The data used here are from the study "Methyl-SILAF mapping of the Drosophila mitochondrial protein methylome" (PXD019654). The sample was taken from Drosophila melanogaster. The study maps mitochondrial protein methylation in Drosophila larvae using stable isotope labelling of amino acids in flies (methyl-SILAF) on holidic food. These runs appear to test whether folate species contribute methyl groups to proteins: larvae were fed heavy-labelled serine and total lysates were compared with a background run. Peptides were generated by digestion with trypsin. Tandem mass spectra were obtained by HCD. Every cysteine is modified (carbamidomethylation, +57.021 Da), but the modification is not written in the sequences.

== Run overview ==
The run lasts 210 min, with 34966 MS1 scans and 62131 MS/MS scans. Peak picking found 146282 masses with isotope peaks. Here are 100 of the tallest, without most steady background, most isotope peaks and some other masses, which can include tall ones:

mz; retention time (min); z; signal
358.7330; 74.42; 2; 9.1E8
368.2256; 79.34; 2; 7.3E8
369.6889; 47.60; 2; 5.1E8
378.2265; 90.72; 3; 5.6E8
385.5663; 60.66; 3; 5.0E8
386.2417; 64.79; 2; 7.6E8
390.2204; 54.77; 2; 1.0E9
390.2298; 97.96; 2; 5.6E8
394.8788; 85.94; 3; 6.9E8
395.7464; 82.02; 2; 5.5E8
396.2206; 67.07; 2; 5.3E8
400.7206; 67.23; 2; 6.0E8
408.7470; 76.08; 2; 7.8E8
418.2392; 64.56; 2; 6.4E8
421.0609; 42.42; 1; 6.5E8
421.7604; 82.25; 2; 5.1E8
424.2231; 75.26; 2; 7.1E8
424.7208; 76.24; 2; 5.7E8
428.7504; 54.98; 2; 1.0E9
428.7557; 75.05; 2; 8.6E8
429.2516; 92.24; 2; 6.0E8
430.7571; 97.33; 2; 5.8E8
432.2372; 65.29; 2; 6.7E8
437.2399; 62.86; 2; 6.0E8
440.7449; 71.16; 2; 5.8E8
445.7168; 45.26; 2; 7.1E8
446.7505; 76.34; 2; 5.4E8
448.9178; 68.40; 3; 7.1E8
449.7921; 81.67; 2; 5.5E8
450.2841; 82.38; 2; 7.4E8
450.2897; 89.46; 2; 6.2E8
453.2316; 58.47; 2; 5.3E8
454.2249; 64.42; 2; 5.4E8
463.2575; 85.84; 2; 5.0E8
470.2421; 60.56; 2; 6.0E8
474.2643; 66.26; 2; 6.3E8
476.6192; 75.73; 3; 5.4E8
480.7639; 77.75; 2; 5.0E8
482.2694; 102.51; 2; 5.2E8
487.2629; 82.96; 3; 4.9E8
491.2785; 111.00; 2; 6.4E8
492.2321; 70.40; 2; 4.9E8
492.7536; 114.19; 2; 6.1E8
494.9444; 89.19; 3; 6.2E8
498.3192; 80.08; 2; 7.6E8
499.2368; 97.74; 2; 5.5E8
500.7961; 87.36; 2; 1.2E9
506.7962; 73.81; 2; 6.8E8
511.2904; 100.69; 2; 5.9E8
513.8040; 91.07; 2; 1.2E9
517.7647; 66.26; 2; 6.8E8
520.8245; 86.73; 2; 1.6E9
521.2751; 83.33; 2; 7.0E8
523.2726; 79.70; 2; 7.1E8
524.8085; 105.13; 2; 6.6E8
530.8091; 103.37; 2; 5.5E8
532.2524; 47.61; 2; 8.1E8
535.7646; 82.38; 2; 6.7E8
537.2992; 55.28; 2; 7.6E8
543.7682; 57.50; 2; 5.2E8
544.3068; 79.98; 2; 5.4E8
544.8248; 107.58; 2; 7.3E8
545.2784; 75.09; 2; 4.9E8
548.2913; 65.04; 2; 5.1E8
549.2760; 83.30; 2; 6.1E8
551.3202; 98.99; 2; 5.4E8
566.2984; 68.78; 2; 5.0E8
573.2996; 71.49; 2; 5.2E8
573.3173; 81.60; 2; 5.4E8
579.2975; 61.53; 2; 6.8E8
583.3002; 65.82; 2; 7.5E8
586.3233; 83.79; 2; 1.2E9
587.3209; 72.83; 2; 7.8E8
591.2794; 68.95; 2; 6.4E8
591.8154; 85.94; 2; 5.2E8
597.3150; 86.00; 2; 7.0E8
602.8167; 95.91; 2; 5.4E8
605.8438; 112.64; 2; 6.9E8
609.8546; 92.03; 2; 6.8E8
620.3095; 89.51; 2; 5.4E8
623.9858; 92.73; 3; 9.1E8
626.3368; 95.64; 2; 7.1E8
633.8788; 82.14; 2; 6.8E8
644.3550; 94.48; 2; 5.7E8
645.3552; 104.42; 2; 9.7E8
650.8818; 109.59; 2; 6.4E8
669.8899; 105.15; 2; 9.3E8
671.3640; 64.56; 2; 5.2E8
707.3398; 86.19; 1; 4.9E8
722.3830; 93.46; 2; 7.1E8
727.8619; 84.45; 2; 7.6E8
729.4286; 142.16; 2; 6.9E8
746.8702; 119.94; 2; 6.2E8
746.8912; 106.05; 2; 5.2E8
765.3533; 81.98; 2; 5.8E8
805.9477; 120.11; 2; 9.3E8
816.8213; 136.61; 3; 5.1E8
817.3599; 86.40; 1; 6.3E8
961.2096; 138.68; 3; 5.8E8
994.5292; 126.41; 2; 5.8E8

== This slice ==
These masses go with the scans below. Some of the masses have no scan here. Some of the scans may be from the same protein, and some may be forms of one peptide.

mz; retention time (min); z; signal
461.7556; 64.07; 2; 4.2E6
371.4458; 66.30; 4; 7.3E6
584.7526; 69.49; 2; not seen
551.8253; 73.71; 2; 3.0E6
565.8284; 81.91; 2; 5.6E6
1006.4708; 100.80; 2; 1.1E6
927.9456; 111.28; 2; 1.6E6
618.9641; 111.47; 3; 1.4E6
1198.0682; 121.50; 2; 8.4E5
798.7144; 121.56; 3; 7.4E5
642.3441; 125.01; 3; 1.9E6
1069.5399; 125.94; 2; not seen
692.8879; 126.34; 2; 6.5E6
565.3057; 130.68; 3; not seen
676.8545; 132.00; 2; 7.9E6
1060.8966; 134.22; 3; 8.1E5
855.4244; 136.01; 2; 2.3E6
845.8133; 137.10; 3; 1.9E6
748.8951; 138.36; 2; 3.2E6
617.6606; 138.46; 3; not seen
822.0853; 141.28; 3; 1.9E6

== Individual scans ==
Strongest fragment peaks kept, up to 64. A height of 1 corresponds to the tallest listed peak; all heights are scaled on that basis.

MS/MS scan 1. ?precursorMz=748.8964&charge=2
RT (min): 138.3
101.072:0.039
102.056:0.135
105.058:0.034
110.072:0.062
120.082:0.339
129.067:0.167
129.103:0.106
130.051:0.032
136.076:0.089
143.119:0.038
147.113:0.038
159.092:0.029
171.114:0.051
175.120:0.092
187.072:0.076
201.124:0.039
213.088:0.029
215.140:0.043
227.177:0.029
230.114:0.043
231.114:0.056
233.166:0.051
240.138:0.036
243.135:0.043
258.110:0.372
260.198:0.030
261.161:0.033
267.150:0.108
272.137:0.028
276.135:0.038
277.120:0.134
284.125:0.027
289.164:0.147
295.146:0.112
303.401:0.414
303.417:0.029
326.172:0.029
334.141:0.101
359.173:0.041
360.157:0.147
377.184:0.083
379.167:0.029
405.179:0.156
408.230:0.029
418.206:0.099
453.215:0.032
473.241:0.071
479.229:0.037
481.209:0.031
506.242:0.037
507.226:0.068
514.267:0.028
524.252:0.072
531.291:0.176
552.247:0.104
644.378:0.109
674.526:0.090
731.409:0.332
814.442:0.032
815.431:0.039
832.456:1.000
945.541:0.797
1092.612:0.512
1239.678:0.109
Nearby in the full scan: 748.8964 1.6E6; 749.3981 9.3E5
Annotated peaks:
ion	m/z
y1 +R	175.120
y2 +N	289.164
y3 +E	418.206
y4 +L	531.291
y5 +I	644.378
y6 +S	731.409
y7 +T	832.456
y8 +I	945.541
y9 +F	1092.612
y10 +F	1239.678
b2 +AG	129.067
b3 +E	258.110
b4 +F	405.179
b5 +F	552.247
y2-NH3	272.137
y4-NH3	514.267
y7-H2O	814.442
y7-NH3	815.431
a2	101.072
a3	230.114
a4	377.184
a5	524.252
int(GE)	187.072
int(SI)	201.124
int(IT)	215.140
int(IL)	227.177
int(FI-CO)	233.166
int(LE)	243.135
int(FI)	261.161
int(FF-CO)	267.150
int(EF)	277.120
int(FF)	295.146
int(GEF)	334.141
int(FFI)	408.230
int(GEFF)	481.209
Imm-E	102.056
Imm-F	120.082
Leading candidate: AGEFFITSILENR - 99%
Protein: Lipoyl synthase, mitochondrial (Las, Q7JQW6)

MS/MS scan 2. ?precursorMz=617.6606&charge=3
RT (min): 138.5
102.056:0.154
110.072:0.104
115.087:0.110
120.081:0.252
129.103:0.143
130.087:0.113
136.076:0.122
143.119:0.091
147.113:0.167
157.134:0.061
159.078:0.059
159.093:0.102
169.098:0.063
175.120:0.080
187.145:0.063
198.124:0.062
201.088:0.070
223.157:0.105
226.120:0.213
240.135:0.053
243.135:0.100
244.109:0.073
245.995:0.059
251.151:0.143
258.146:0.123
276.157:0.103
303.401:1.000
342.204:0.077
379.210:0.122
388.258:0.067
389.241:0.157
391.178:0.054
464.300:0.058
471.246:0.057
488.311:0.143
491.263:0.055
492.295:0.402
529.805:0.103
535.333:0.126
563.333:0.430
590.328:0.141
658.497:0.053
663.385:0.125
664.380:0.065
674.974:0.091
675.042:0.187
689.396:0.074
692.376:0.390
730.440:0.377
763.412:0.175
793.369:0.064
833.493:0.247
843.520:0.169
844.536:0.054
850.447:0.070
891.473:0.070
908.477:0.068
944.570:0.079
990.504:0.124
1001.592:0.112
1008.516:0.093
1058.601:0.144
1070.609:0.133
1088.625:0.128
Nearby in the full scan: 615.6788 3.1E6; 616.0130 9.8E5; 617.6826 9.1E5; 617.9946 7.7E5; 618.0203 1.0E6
Annotated peaks:
ion	m/z
y1 +K	147.113
y3 +LQ	388.258
y5 +QF	663.385
y7 +GI	833.493
y9 +PQ	1058.601
y9++	529.805
b2 +WG	244.109
b3 +F	391.178
b7	793.369
y1-H2O	129.103
y1-NH3	130.087
y2-NH3	258.146
Imm-F	120.081
Imm-W	159.093
Leading candidate: WGFFSPAPQGIQFLQK - 99%
Protein: NAD(P)H oxidoreductase RTN4IP1, mitochondrial (Rtn4ip1, Q8IPZ3)
Probable co-eluting peptide: HLGAIAEASGTLLEVLEK, 3+, precursor 617.68. Ions: b2 251.151, y2 276.157, b4 379.210, y3 389.241, y4 488.311, b5 492.295, b6 563.333, b7 692.376, y6 730.440, b8 763.412, y7 843.520, b9 850.447, y8 944.570, y9 1001.592, b11 1008.516, y10 1088.625

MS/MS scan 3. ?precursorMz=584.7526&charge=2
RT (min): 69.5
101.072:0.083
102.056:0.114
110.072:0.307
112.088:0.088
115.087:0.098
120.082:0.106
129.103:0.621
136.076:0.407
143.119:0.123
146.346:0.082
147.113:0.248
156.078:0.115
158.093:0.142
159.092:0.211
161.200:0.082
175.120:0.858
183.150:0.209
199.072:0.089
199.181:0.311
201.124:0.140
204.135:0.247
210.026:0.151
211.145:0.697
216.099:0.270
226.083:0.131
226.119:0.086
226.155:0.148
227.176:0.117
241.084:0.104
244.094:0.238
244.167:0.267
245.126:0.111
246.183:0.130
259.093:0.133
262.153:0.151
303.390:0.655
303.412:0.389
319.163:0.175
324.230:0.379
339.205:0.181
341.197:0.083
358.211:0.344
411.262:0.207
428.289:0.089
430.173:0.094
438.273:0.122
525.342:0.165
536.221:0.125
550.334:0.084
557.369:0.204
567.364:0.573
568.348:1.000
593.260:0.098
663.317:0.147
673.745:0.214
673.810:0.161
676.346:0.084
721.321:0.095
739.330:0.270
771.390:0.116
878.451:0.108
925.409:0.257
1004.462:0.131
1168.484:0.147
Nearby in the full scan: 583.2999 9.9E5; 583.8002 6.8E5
Annotated peaks:
ion	m/z
y1 +K	147.113
y2 +G	204.135
y3 +D	319.163
y6 +EQY	739.330
y7 +W	925.409
b2 +NE	244.094
b3 +W	430.173
y1-H2O	129.103
y5-NH3	593.260
y6-H2O	721.321
b2-H2O	226.083
a2	216.099
Imm-Q	101.072
Imm-E	102.056
Imm-Y	136.076
Imm-W	159.092
Leading candidate: NEWEQYDGK - 99%
Protein: Lipoyl synthase, mitochondrial (Las, Q7JQW6)

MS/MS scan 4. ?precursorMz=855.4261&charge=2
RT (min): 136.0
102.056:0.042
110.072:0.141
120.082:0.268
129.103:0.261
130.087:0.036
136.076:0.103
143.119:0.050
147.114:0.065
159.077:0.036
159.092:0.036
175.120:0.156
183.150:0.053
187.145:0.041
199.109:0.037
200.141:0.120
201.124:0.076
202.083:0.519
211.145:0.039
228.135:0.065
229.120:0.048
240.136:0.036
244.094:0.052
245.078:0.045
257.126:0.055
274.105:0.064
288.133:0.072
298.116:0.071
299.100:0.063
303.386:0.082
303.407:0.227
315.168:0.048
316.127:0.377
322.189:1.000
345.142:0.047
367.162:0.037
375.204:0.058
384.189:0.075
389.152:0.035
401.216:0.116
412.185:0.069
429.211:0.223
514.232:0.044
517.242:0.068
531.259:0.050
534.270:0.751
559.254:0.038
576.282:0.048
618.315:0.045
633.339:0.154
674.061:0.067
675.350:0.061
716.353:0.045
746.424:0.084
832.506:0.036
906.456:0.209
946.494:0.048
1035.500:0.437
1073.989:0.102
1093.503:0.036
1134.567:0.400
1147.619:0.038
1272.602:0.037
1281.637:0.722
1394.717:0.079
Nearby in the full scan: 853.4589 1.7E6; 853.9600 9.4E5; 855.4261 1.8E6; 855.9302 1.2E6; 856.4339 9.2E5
Annotated peaks:
ion	m/z
y1 +R	175.120
y2 +F	322.189
y4 +PD	534.270
y5 +V	633.339
y6 +L	746.424
y7 +C	906.456
y8 +E	1035.500
y9 +V	1134.567
y10 +F	1281.637
y11 +I	1394.717
b2 +NS	202.083
b3 +N	316.127
b4 +I	429.211
b5 +F	576.282
b6 +V	675.350
y4-NH3	517.242
b3-H2O	298.116
b3-NH3	299.100
b4-NH3	412.185
b5-NH3	559.254
a3	288.133
a4	401.216
int(NI-CO)	200.141
int(VE-CO)	201.124
int(NI)	228.135
int(VE)	229.120
int(SNI)	315.168
int(NIF)	375.204
int(VEC)	389.152
Imm-E	102.056
Imm-F	120.082
Leading candidate: NSNIFVECLVPDFR - 99%
Protein: Lipoyl synthase, mitochondrial (Las, Q7JQW6)

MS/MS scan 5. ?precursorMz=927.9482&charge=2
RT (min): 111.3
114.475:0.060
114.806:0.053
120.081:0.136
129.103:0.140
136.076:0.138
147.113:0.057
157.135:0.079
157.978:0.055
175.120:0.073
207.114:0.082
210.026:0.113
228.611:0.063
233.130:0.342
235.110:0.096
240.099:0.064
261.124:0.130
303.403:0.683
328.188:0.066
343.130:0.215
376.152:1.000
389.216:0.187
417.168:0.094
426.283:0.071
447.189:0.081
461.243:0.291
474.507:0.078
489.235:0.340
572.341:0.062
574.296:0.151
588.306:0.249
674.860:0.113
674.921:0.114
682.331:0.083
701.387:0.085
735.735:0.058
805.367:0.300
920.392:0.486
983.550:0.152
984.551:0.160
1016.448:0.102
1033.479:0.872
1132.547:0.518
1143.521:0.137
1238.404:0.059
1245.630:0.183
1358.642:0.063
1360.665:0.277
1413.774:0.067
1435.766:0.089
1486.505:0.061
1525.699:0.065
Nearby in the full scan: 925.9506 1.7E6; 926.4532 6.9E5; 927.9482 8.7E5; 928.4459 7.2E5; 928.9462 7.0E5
Annotated peaks:
ion	m/z
y1 +K	147.113
y4 +GGQ	389.216
y6 +GQ	574.296
y8 +CA	805.367
y9 +D	920.392
y10 +L	1033.479
y11 +V	1132.547
y12 +I	1245.630
y13 +D	1360.665
b2 +YA	235.110
y1-H2O	129.103
y10-NH3	1016.448
a2	207.114
int(DIV)	328.188
int(PYD)	376.152
int(APYD)	447.189
int(PYDI)	489.235
int(PYDIV)	588.306
int(PYDIVL)	701.387
Imm-Y	136.076
Leading candidate: YAPYDIVLDCAGQGGQK - 90%
Protein: NAD(P)H oxidoreductase RTN4IP1, mitochondrial (Rtn4ip1, Q8IPZ3)

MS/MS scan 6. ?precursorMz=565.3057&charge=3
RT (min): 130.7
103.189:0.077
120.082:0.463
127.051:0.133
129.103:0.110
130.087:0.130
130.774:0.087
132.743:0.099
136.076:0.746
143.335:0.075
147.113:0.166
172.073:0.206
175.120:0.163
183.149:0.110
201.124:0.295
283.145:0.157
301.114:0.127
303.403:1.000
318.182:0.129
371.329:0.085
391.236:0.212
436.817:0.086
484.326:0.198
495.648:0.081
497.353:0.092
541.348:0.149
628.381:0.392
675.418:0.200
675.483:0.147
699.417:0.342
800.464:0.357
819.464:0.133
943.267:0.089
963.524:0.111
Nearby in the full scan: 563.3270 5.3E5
Annotated peaks:
ion	m/z
y1 +R	175.120
y4 +PLV	484.326
y5 +G	541.348
y6 +S	628.381
y7 +A	699.417
y8 +T	800.464
y9 +Y	963.524
b2 +GN	172.073
b3 +E	301.114
int(LGF)	318.182
Imm-F	120.082
Imm-Y	136.076
Leading candidate: GNELGFLYTASGPLVR - 99%
Protein: Lipoyl synthase, mitochondrial (Las, Q7JQW6)

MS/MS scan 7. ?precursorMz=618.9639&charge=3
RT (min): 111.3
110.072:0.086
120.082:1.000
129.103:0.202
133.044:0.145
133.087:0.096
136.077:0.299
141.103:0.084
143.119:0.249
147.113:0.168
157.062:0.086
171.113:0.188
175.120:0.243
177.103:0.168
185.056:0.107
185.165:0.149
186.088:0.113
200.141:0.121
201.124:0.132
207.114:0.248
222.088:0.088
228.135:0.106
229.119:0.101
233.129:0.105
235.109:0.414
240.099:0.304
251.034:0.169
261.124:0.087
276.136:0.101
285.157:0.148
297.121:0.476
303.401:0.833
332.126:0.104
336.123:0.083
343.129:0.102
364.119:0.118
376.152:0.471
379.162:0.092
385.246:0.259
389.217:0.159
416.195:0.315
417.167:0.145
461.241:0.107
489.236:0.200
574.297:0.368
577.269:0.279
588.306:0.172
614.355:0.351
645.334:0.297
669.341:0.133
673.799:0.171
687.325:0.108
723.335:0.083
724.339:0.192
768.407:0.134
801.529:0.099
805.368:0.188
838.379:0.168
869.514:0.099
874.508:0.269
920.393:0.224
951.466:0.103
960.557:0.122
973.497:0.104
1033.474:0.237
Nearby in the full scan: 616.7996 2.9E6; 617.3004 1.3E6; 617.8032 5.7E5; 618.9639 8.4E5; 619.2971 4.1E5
Same neutral mass as scan 5, at another charge and at about the same time. The peaks in common include that scan's b2, y1, y4, y6, y8, y9 and y10.
Annotated peaks:
ion	m/z
y1 +K	147.113
y4 +GGQ	389.217
y6 +GQ	574.297
y7 +A	645.334
y8 +C	805.368
y9 +D	920.393
y10 +L	1033.474
b2 +YA	235.109
b6	723.335
y1-H2O	129.103
a2	207.114
int(PYD)	376.152
int(PYDI)	489.236
int(PYDIV)	588.306
Imm-C(cam)	133.044
Imm-Y	136.077
Leading candidate: YAPYDIVLDCAGQGGQK - 99%
Protein: NAD(P)H oxidoreductase RTN4IP1, mitochondrial (Rtn4ip1, Q8IPZ3)

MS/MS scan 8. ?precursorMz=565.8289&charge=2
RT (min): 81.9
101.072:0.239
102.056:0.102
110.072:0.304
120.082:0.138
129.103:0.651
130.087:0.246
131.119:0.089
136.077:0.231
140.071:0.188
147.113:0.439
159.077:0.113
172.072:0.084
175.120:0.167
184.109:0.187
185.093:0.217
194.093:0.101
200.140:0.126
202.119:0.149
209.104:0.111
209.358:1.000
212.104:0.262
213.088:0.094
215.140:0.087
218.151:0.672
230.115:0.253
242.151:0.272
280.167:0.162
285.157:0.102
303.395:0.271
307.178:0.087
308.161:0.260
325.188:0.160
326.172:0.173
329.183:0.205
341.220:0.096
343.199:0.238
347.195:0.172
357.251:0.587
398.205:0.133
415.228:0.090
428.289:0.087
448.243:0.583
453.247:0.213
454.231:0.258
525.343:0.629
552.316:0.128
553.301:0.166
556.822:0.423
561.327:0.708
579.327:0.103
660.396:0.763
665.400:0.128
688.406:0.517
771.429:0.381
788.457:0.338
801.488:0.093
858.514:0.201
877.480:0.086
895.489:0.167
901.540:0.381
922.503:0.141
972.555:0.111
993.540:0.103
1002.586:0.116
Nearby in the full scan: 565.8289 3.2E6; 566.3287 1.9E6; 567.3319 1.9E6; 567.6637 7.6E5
Annotated peaks:
ion	m/z
y1 +K	147.113
y2 +A	218.151
y3 +E	347.195
y4 +T	448.243
y5 +L	561.327
y6 +V	660.396
y7 +Q	788.457
y8 +L	901.540
y9 +T	1002.586
b2 +QT	230.115
b3 +L	343.199
y1-H2O	129.103
y1-NH3	130.087
y2-H2O	200.140
y3-H2O	329.183
y7-NH3	771.429
b2-H2O	212.104
b2-NH3	213.088
b3-H2O	325.188
b3-NH3	326.172
b4-H2O	453.247
b4-NH3	454.231
b5-H2O	552.316
b5-NH3	553.301
b6-H2O	665.400
b8-H2O	895.489
a1	101.072
a2	202.119
parent-H2O++	556.822
int(TL)	215.140
int(LQ)	242.151
int(LQV)	341.220
Imm-E	102.056
Leading candidate: QTLQVLTEAK - 99%
Protein: Lipoyl synthase, mitochondrial (Las, Q7JQW6)

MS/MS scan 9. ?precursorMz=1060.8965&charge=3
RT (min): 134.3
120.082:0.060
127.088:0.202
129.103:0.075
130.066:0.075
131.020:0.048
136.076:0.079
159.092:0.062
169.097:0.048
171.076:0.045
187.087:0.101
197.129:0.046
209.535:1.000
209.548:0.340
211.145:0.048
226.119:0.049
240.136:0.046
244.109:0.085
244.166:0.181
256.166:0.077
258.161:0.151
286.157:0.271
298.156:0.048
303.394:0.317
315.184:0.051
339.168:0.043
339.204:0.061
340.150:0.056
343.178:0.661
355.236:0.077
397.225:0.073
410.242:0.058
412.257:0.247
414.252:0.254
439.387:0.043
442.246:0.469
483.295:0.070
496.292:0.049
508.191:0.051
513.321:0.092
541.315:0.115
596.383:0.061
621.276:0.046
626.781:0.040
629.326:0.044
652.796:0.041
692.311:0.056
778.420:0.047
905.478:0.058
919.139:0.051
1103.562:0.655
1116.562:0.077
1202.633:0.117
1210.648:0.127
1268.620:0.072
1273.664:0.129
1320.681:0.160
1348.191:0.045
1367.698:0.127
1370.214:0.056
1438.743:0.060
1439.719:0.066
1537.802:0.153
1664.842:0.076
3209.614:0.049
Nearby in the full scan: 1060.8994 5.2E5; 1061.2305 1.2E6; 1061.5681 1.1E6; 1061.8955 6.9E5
Annotated peaks:
ion	m/z
y2 +PK	244.166
y4 +PA	412.257
y5 +A	483.295
y6 +L	596.383
y10	1103.562
y11 +V	1202.633
y12 +A	1273.664
y15 +EYV	1664.842
y25++	1320.681
y26++ +V	1370.214
b2 +VW	286.157
b3 +G	343.178
b4 +V	442.246
b5 +V	541.315
y1-H2O	129.103
a2	258.161
a3	315.184
a4	414.252
a5	513.321
int(AP)	169.097
int(VP)	197.129
int(PL)	211.145
int(APA)	240.136
int(WG)	244.109
int(GVV)	256.166
int(PLQ)	339.204
int(PLQA)	410.242
int(PSYC)	508.191
int(PSYCL)	621.276
int(PSYCLA)	692.311
Imm-Y	136.076
Imm-W	159.092
Leading candidate: VWGVVPLQATIGSHAEYVAVPSYCLAPAPK - 90%
Protein: NAD(P)H oxidoreductase RTN4IP1, mitochondrial (Rtn4ip1, Q8IPZ3)

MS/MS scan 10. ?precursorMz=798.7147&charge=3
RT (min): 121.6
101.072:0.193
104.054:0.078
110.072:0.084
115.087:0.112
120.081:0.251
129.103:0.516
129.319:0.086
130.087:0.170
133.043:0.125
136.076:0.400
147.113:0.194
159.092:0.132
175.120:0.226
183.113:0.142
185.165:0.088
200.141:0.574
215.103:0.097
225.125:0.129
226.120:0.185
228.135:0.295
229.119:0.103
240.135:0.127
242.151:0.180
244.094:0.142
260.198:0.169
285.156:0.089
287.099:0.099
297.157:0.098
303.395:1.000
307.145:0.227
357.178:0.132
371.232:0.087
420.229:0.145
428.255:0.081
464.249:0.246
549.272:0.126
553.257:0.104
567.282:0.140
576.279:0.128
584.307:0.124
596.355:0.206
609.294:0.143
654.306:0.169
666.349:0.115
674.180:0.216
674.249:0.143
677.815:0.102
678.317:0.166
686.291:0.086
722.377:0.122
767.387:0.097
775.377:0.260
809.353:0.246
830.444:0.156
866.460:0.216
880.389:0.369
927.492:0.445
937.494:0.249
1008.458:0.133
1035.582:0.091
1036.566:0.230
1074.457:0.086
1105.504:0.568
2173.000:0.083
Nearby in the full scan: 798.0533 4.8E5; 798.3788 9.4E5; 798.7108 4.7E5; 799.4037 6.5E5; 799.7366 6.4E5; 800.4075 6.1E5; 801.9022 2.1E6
Annotated peaks:
ion	m/z
y1 +K	147.113
y2 +C	307.145
y3 +L	420.229
y4 +E	549.272
y5 +E	678.317
y6 +M	809.353
y7 +A	880.389
y8 +Q	1008.458
y9 +P	1105.504
y9++	553.257
b2 +NL	228.135
b3 +G	285.156
b6 +ADL	584.307
y1-H2O	129.103
y1-NH3	130.087
b6-NH3	567.282
b7-NH3	666.349
a2	200.141
int(LGA)	242.151
int(GAD)	244.094
int(PQA)	297.157
int(LGAD)	357.178
Imm-Q	101.072
Imm-M	104.054
Imm-C(cam)	133.043
Imm-Y	136.076
Leading candidate: NLGADLVVDYNNPQAMEELCK picked at isotope +1 - 98%
Protein: NAD(P)H oxidoreductase RTN4IP1, mitochondrial (Rtn4ip1, Q8IPZ3)

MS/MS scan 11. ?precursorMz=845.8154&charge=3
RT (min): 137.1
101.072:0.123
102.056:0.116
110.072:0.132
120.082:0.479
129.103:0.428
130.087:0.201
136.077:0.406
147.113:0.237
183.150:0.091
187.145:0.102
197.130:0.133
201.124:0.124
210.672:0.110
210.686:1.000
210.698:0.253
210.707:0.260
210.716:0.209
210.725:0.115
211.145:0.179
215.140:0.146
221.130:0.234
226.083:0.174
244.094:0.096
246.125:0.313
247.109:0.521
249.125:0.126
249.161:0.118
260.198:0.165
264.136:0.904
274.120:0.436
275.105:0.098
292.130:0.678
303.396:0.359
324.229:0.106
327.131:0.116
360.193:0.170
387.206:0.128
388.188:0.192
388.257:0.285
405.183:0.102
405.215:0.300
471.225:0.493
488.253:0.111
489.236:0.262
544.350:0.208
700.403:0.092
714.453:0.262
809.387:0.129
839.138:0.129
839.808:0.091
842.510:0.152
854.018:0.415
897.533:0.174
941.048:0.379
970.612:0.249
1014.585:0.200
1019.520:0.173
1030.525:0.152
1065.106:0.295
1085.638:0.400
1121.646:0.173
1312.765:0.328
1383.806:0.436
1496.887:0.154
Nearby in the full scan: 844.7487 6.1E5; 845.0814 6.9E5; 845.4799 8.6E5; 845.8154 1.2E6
Annotated peaks:
ion	m/z
y1 +K	147.113
y2 +L	260.198
y4 +GA	388.257
y6 +GV	544.350
y8 +GL	714.453
y9 +Q	842.510
y10 +K	970.612
y11 +D	1085.638
y13 +NI	1312.765
y14 +A	1383.806
y15 +L	1496.887
y17++ +PL	854.018
y18++ +S	897.533
y19++ +S	941.048
y20++ +F	1014.585
y21++ +T	1065.106
y22++ +I	1121.646
b2 +QY	292.130
b3 +I	405.215
y1-H2O	129.103
y1-NH3	130.087
b2-H2O	274.120
b2-NH3	275.105
b3-H2O	387.206
b3-NH3	388.188
b4-H2O	488.253
b4-NH3	489.236
b7-H2O	809.387
b9-H2O	1019.520
a1	101.072
a2	264.136
parent-H2O+++	839.138
int(PL-CO)	183.150
int(IT-CO)	187.145
int(IT-H2O)	197.130
int(PL)	211.145
int(IT)	215.140
int(TF-CO)	221.130
int(TF)	249.125
int(PLL)	324.229
Imm-F	120.082
Imm-Y	136.077
Leading candidate: QYITFSSPLLANIDKQGLGVGALK picked at isotope +2 - 99%
Protein: NAD(P)H oxidoreductase RTN4IP1, mitochondrial (Rtn4ip1, Q8IPZ3)

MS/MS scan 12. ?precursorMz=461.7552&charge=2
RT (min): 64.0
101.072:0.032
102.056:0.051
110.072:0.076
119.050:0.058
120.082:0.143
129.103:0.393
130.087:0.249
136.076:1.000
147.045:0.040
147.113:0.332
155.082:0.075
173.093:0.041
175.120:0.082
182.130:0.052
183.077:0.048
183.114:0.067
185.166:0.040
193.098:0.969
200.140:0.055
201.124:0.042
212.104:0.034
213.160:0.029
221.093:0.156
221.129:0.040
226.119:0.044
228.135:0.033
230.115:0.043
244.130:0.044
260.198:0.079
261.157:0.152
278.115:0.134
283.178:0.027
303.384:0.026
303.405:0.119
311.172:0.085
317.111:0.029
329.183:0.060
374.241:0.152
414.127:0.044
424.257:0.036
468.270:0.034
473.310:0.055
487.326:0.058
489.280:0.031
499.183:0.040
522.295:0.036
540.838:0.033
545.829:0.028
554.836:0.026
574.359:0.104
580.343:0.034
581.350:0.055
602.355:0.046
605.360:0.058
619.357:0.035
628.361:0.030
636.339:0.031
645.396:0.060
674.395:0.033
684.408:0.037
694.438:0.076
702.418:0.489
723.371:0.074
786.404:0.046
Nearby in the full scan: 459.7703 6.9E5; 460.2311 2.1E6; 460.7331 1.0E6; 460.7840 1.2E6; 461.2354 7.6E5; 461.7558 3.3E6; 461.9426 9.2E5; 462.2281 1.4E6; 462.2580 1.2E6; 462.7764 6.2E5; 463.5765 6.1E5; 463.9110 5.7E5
Annotated peaks:
ion	m/z
y1 +K	147.113
y2 +N	261.157
y3 +L	374.241
y4 +V	473.310
y5 +T	574.359
y6 +A	645.396
y7 +G	702.418
b2 +GY	221.093
b3 +G	278.115
y1-H2O	129.103
y1-NH3	130.087
y2-NH3	244.130
y7-H2O	684.408
a2	193.098
int(AT-H2O)	155.082
int(AT)	173.093
int(TV-H2O)	183.114
int(VL-CO)	185.166
int(LN-CO)	200.140
int(TV)	201.124
int(GAT-H2O)	212.104
int(VL)	213.160
int(LN)	228.135
int(GAT)	230.115
int(GATV)	329.183
Imm-Y	136.076
Leading candidate: GYGATVLNK - 99%
Protein: NAD(P)H oxidoreductase RTN4IP1, mitochondrial (Rtn4ip1, Q8IPZ3)

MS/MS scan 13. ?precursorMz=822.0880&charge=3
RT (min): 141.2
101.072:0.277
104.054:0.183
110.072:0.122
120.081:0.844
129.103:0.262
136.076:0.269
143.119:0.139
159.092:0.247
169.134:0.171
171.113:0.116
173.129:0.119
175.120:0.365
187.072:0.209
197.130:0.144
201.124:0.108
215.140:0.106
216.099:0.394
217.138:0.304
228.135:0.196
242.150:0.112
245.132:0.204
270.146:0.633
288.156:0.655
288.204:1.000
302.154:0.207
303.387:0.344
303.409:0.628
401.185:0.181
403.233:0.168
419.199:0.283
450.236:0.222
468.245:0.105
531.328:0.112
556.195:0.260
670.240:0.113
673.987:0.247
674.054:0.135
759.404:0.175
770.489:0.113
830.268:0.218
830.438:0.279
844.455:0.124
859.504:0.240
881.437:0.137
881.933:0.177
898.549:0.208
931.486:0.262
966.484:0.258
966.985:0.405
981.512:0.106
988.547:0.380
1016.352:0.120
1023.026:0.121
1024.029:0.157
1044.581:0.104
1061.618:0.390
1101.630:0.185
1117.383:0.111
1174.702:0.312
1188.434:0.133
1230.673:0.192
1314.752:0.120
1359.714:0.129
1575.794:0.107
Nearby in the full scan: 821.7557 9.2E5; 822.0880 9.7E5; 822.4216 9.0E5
Annotated peaks:
ion	m/z
y1 +R	175.120
y2 +L	288.204
y3 +D	403.233
y4 +K	531.328
y7 +NTL	859.504
y8 +E	988.547
y9 +I	1101.630
y10 +E	1230.673
y11 +E	1359.714
y13 +TD	1575.794
y15++ +GE	881.437
y17++ +GL	966.484
y18++ +L	1023.026
b3 +SSI	288.156
b4 +M	419.199
b8	759.404
b3-H2O	270.146
b4-H2O	401.185
int(GLG)	228.135
int(MLG)	302.154
Imm-M	104.054
y15++ iso1	881.933
y17++ iso1	966.985
Leading candidate: SSIMLGLGETDEEIENTLKDLR picked at isotope +1 - 99%
Protein: Lipoyl synthase, mitochondrial (Las, Q7JQW6)

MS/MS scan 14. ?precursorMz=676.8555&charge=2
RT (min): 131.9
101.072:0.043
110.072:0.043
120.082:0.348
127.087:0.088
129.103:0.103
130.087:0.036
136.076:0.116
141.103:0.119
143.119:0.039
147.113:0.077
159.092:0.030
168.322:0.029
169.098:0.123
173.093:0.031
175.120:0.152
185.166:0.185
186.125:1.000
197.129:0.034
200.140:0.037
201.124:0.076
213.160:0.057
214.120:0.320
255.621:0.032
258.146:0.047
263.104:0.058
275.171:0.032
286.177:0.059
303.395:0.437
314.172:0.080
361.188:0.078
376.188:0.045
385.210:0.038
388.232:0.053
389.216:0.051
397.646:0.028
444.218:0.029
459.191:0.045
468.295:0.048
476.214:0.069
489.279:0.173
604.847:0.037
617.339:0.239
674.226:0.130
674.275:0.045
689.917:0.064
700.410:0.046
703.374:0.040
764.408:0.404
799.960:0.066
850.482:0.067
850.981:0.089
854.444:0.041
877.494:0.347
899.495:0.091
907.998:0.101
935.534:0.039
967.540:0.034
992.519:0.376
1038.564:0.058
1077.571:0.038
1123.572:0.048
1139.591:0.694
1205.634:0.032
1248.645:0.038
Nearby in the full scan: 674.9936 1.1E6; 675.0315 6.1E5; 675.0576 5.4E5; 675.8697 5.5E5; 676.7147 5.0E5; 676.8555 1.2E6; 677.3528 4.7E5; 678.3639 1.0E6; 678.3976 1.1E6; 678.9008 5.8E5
Annotated peaks:
ion	m/z
y1 +R	175.120
y3 +NV	388.232
y4 +T	489.279
y5 +Q	617.339
y6 +F	764.408
y7 +L	877.494
y8 +D	992.519
y9 +F	1139.591
b2 +NV	214.120
b3 +F	361.188
b4 +D	476.214
b4-NH3	459.191
a2	186.125
int(FD)	263.104
int(FDL)	376.188
Imm-Q	101.072
Imm-F	120.082
Leading candidate: NVFDLFQTNVR - 99%
Protein: NAD(P)H oxidoreductase RTN4IP1, mitochondrial (Rtn4ip1, Q8IPZ3)

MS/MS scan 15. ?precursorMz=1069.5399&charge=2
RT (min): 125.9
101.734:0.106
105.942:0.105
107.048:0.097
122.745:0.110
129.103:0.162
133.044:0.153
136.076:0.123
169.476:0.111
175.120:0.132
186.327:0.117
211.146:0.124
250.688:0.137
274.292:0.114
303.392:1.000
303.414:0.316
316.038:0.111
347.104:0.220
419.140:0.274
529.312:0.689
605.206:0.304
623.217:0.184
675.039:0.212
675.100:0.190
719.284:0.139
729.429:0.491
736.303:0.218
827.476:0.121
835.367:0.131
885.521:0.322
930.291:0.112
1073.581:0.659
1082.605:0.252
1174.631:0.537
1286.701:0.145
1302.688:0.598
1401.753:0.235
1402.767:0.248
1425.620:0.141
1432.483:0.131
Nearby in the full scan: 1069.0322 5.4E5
Annotated peaks:
ion	m/z
y1 +R	175.120
y5	529.312
y7 +SL	729.429
y9 +GV	885.521
y11 +GM	1073.581
y12 +T	1174.631
y13 +Q	1302.688
y14 +V	1401.753
b5	623.217
b6 +L	736.303
b7 +V	835.367
b3-H2O	419.140
b5-H2O	605.206
int(LP)	211.146
int(CGE)	347.104
Imm-C(cam)	133.044
y14 iso1	1402.767
Leading candidate: EFCGELVQTGMGVSLPLGSR picked at isotope +1 - 90%
Protein: NAD(P)H oxidoreductase RTN4IP1, mitochondrial (Rtn4ip1, Q8IPZ3)

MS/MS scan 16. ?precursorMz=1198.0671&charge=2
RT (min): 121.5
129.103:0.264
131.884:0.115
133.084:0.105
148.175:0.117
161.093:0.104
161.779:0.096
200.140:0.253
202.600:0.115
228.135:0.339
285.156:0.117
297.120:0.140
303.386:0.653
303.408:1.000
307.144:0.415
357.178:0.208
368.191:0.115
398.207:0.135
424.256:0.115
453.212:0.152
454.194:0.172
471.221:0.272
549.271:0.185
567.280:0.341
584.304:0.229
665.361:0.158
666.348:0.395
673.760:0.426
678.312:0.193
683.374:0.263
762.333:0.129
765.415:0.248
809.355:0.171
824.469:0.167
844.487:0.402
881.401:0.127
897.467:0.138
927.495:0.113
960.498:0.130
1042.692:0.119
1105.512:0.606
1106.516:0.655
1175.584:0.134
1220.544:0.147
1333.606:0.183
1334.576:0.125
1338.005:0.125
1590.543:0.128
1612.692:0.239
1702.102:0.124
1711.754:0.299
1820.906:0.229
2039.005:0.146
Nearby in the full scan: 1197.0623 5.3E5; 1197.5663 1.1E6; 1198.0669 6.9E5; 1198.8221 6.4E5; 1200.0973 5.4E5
Annotated peaks:
ion	m/z
y2 +CK	307.144
y4 +EL	549.271
y5 +E	678.312
y6 +M	809.355
y9 +PQA	1105.512
y11 +NN(+0.98)	1334.576
b2 +NL	228.135
b3 +G	285.156
b5 +AD	471.221
b6 +L	584.304
b7 +V	683.374
b9 +VD	897.467
y1-H2O	129.103
b5-H2O	453.212
b5-NH3	454.194
b6-NH3	567.280
b7-H2O	665.361
b7-NH3	666.348
b8-NH3	765.415
a2	200.140
int(LGAD)	357.178
y9 iso1	1106.516
Leading candidate: NLGADLVVDYNN(+0.98)PQAMEELCK picked at isotope +1 - 80%; or NLGADLVVDYN(+0.98)NPQAMEELCK picked at isotope +1 - 10%
Protein: NAD(P)H oxidoreductase RTN4IP1, mitochondrial (Rtn4ip1, Q8IPZ3)

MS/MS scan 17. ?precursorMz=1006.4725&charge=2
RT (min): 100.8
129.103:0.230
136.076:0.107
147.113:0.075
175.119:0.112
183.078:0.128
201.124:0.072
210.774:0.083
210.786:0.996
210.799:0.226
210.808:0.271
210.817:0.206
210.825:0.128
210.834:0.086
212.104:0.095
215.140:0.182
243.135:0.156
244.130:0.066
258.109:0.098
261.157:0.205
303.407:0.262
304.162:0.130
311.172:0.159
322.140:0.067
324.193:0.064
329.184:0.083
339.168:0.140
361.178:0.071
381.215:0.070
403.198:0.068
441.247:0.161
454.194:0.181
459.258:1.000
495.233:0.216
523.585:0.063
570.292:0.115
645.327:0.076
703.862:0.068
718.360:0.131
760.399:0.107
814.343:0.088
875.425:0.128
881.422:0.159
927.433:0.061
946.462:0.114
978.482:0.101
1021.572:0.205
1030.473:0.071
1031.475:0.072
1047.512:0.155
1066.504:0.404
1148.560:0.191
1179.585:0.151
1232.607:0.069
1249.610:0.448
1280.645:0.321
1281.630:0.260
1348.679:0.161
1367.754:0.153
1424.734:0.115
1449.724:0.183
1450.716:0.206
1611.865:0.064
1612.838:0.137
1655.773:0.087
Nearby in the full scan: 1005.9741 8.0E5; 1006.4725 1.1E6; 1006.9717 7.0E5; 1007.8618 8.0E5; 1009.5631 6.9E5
Annotated peaks:
ion	m/z
y1 +K	147.113
y2 +N	261.157
y4 +PT	459.258
y6 +MQ	718.360
y7 +Y	881.422
y9 +GQ	1066.504
y10 +L	1179.585
y11 +T	1280.645
b3 +EAG	258.109
y1-H2O	129.103
y2-NH3	244.130
y4-H2O	441.247
y5-NH3	570.292
b2-H2O	183.078
b4-H2O	339.168
b5-H2O	454.194
b8-H2O	814.343
b9-H2O	927.433
Imm-Y	136.076
Leading candidate: EAGVDCVTLGQYMQPTNK picked at isotope +1 - 99%
Protein: Lipoyl synthase, mitochondrial (Las, Q7JQW6)

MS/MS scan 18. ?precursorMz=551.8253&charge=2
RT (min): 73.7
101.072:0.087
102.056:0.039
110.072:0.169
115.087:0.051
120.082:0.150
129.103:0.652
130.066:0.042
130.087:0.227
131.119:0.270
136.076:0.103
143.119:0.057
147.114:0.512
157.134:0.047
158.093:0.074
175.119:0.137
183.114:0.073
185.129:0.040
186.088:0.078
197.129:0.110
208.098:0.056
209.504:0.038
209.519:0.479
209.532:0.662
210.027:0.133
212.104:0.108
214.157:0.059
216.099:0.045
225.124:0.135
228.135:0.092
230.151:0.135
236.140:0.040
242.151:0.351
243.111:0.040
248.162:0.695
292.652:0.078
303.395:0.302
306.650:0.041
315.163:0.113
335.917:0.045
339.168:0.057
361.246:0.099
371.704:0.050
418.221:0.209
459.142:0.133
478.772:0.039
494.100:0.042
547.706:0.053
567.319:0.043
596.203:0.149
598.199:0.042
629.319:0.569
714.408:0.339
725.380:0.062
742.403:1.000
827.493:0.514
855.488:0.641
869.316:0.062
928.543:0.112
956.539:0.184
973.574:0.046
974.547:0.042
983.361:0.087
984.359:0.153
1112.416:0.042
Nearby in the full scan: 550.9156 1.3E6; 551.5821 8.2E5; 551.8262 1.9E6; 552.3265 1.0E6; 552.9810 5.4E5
Annotated peaks:
ion	m/z
y1 +K	147.114
y2 +T	248.162
y3 +I	361.246
b3 +RFN	418.221
b5 +PN	629.319
b5++	315.163
b6 +L	742.403
b6++	371.704
b7 +I	855.488
b8 +T	956.539
b8++	478.772
y1-H2O	129.103
y1-NH3	130.087
y2-H2O	230.151
b5-NH3++	306.650
b6-NH3	725.380
a6	714.408
a7	827.493
a8	928.543
int(NP)	212.104
int(NL)	228.135
Imm-F	120.082
Leading candidate: RFNPNLITK - 98%
Protein: Lipoyl synthase, mitochondrial (Las, Q7JQW6)

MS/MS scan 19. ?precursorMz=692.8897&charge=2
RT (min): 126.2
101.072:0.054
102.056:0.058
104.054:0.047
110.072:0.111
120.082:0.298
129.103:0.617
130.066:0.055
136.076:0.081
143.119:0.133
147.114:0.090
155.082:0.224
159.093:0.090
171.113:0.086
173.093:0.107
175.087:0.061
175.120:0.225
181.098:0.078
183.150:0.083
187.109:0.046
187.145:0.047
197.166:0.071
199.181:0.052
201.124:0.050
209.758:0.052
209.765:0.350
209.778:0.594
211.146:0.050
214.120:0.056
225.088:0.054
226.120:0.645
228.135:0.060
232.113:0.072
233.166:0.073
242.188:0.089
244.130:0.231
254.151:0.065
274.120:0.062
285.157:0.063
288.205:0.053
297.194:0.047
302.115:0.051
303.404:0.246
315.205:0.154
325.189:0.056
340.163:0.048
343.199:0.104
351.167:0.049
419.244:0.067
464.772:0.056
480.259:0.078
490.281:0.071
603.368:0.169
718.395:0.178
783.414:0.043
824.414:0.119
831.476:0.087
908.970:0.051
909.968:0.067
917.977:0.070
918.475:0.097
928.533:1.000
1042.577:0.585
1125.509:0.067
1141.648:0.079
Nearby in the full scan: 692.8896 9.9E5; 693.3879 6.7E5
Annotated peaks:
ion	m/z
y1 +R	175.120
y2 +L	288.205
y3 +M	419.244
y4 +A	490.281
y5 +L	603.368
y6 +D	718.395
y7 +I	831.476
y8 +P	928.533
y8++	464.772
y9 +N	1042.577
y10 +V	1141.648
b2 +AT	173.093
b3 +A	244.130
b4 +V	343.199
b2-H2O	155.082
b3-H2O	226.120
b4-H2O	325.189
a4	315.205
int(AV-CO)	143.119
int(AV)	171.113
int(PI-CO)	183.150
int(PI)	211.146
int(VN)	214.120
int(AVN)	285.157
Imm-M	104.054
Leading candidate: ATAVNPIDLAMLR - 99%
Protein: NAD(P)H oxidoreductase RTN4IP1, mitochondrial (Rtn4ip1, Q8IPZ3)

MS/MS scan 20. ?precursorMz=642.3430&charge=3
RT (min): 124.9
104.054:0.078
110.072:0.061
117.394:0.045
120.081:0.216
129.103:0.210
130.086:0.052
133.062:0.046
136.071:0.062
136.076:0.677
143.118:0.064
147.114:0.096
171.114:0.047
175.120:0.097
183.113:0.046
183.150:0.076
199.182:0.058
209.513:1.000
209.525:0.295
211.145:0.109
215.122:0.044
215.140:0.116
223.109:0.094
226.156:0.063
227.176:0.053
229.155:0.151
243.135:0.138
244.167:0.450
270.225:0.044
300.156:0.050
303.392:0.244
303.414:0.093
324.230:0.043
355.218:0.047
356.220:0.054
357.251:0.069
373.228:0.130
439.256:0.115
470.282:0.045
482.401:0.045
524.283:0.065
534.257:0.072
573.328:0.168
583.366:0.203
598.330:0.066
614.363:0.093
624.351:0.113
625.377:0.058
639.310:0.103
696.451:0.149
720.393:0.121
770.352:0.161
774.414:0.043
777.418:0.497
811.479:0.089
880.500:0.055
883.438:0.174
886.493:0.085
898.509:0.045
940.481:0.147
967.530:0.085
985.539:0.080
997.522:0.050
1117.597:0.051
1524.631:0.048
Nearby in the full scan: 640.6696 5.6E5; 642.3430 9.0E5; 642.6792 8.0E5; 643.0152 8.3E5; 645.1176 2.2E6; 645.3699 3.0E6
Annotated peaks:
ion	m/z
y1 +K	147.114
y2 +P	244.167
y3 +L	357.251
y5 +SE	573.328
y6 +F	720.393
y7 +G	777.418
y8 +Y	940.481
b3 +KLM	373.228
b4 +P	470.282
b5 +L	583.366
b6 +I	696.451
b7 +D	811.479
b8 +S	898.509
b9 +S	985.539
y1-H2O	129.103
y1-NH3	130.086
y2-H2O	226.156
b3-H2O	355.218
b8-H2O	880.500
b9-H2O	967.530
int(PL-CO)	183.150
int(LI-CO)	199.182
int(PL)	211.145
int(EL-CO)	215.140
int(LI)	227.176
int(EL)	243.135
int(PLI)	324.230
int(PLID)	439.256
Imm-M	104.054
Imm-F	120.081
Imm-Y	136.076
Leading candidate: KLMPLIDSSYGFSELPK - 99%
Protein: NAD(P)H oxidoreductase RTN4IP1, mitochondrial (Rtn4ip1, Q8IPZ3)

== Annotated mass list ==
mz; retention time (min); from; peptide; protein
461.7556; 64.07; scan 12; GYGATVLNK; Rtn4ip1
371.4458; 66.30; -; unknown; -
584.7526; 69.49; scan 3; NEWEQYDGK; Las
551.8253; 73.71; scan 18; RFNPNLITK; Las
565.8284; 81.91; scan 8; QTLQVLTEAK; Las
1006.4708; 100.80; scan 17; EAGVDCVTLGQYMQPTNK picked at isotope +1; Las
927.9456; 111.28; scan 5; YAPYDIVLDCAGQGGQK; Rtn4ip1
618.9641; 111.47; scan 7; YAPYDIVLDCAGQGGQK; Rtn4ip1
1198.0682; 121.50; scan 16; NLGADLVVDYNN(+0.98)PQAMEELCK picked at isotope +1 (uncertain); Rtn4ip1
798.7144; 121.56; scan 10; NLGADLVVDYNNPQAMEELCK picked at isotope +1; Rtn4ip1
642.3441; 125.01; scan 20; KLMPLIDSSYGFSELPK; Rtn4ip1
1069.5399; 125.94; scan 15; EFCGELVQTGMGVSLPLGSR picked at isotope +1; Rtn4ip1
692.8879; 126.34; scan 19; ATAVNPIDLAMLR; Rtn4ip1
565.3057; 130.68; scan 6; GNELGFLYTASGPLVR; Las
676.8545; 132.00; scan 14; NVFDLFQTNVR; Rtn4ip1
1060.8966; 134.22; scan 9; VWGVVPLQATIGSHAEYVAVPSYCLAPAPK; Rtn4ip1
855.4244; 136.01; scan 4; NSNIFVECLVPDFR; Las
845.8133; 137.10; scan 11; QYITFSSPLLANIDKQGLGVGALK picked at isotope +2; Rtn4ip1
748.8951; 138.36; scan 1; AGEFFITSILENR; Las
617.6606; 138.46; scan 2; WGFFSPAPQGIQFLQK; Rtn4ip1
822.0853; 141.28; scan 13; SSIMLGLGETDEEIENTLKDLR picked at isotope +1; Las

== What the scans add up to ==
- Scans 1, 3, 4, 6, 8, 13, 17 and 18: 8 peptides of Lipoyl synthase, mitochondrial (Las, Q7JQW6). These scans cover residues 52-60, 201-214, 254-312, 332-347 and 352-364 of its 377 residues.
- Scans 2, 5, 7, 9, 10, 11, 12, 14, 15, 16, 19 and 20: 10 peptides of NAD(P)H oxidoreductase RTN4IP1, mitochondrial (Rtn4ip1, Q8IPZ3). These scans cover residues 89-110, 128-177, 260-297, 307-341, 352-367 and 373-389 of its 413 residues.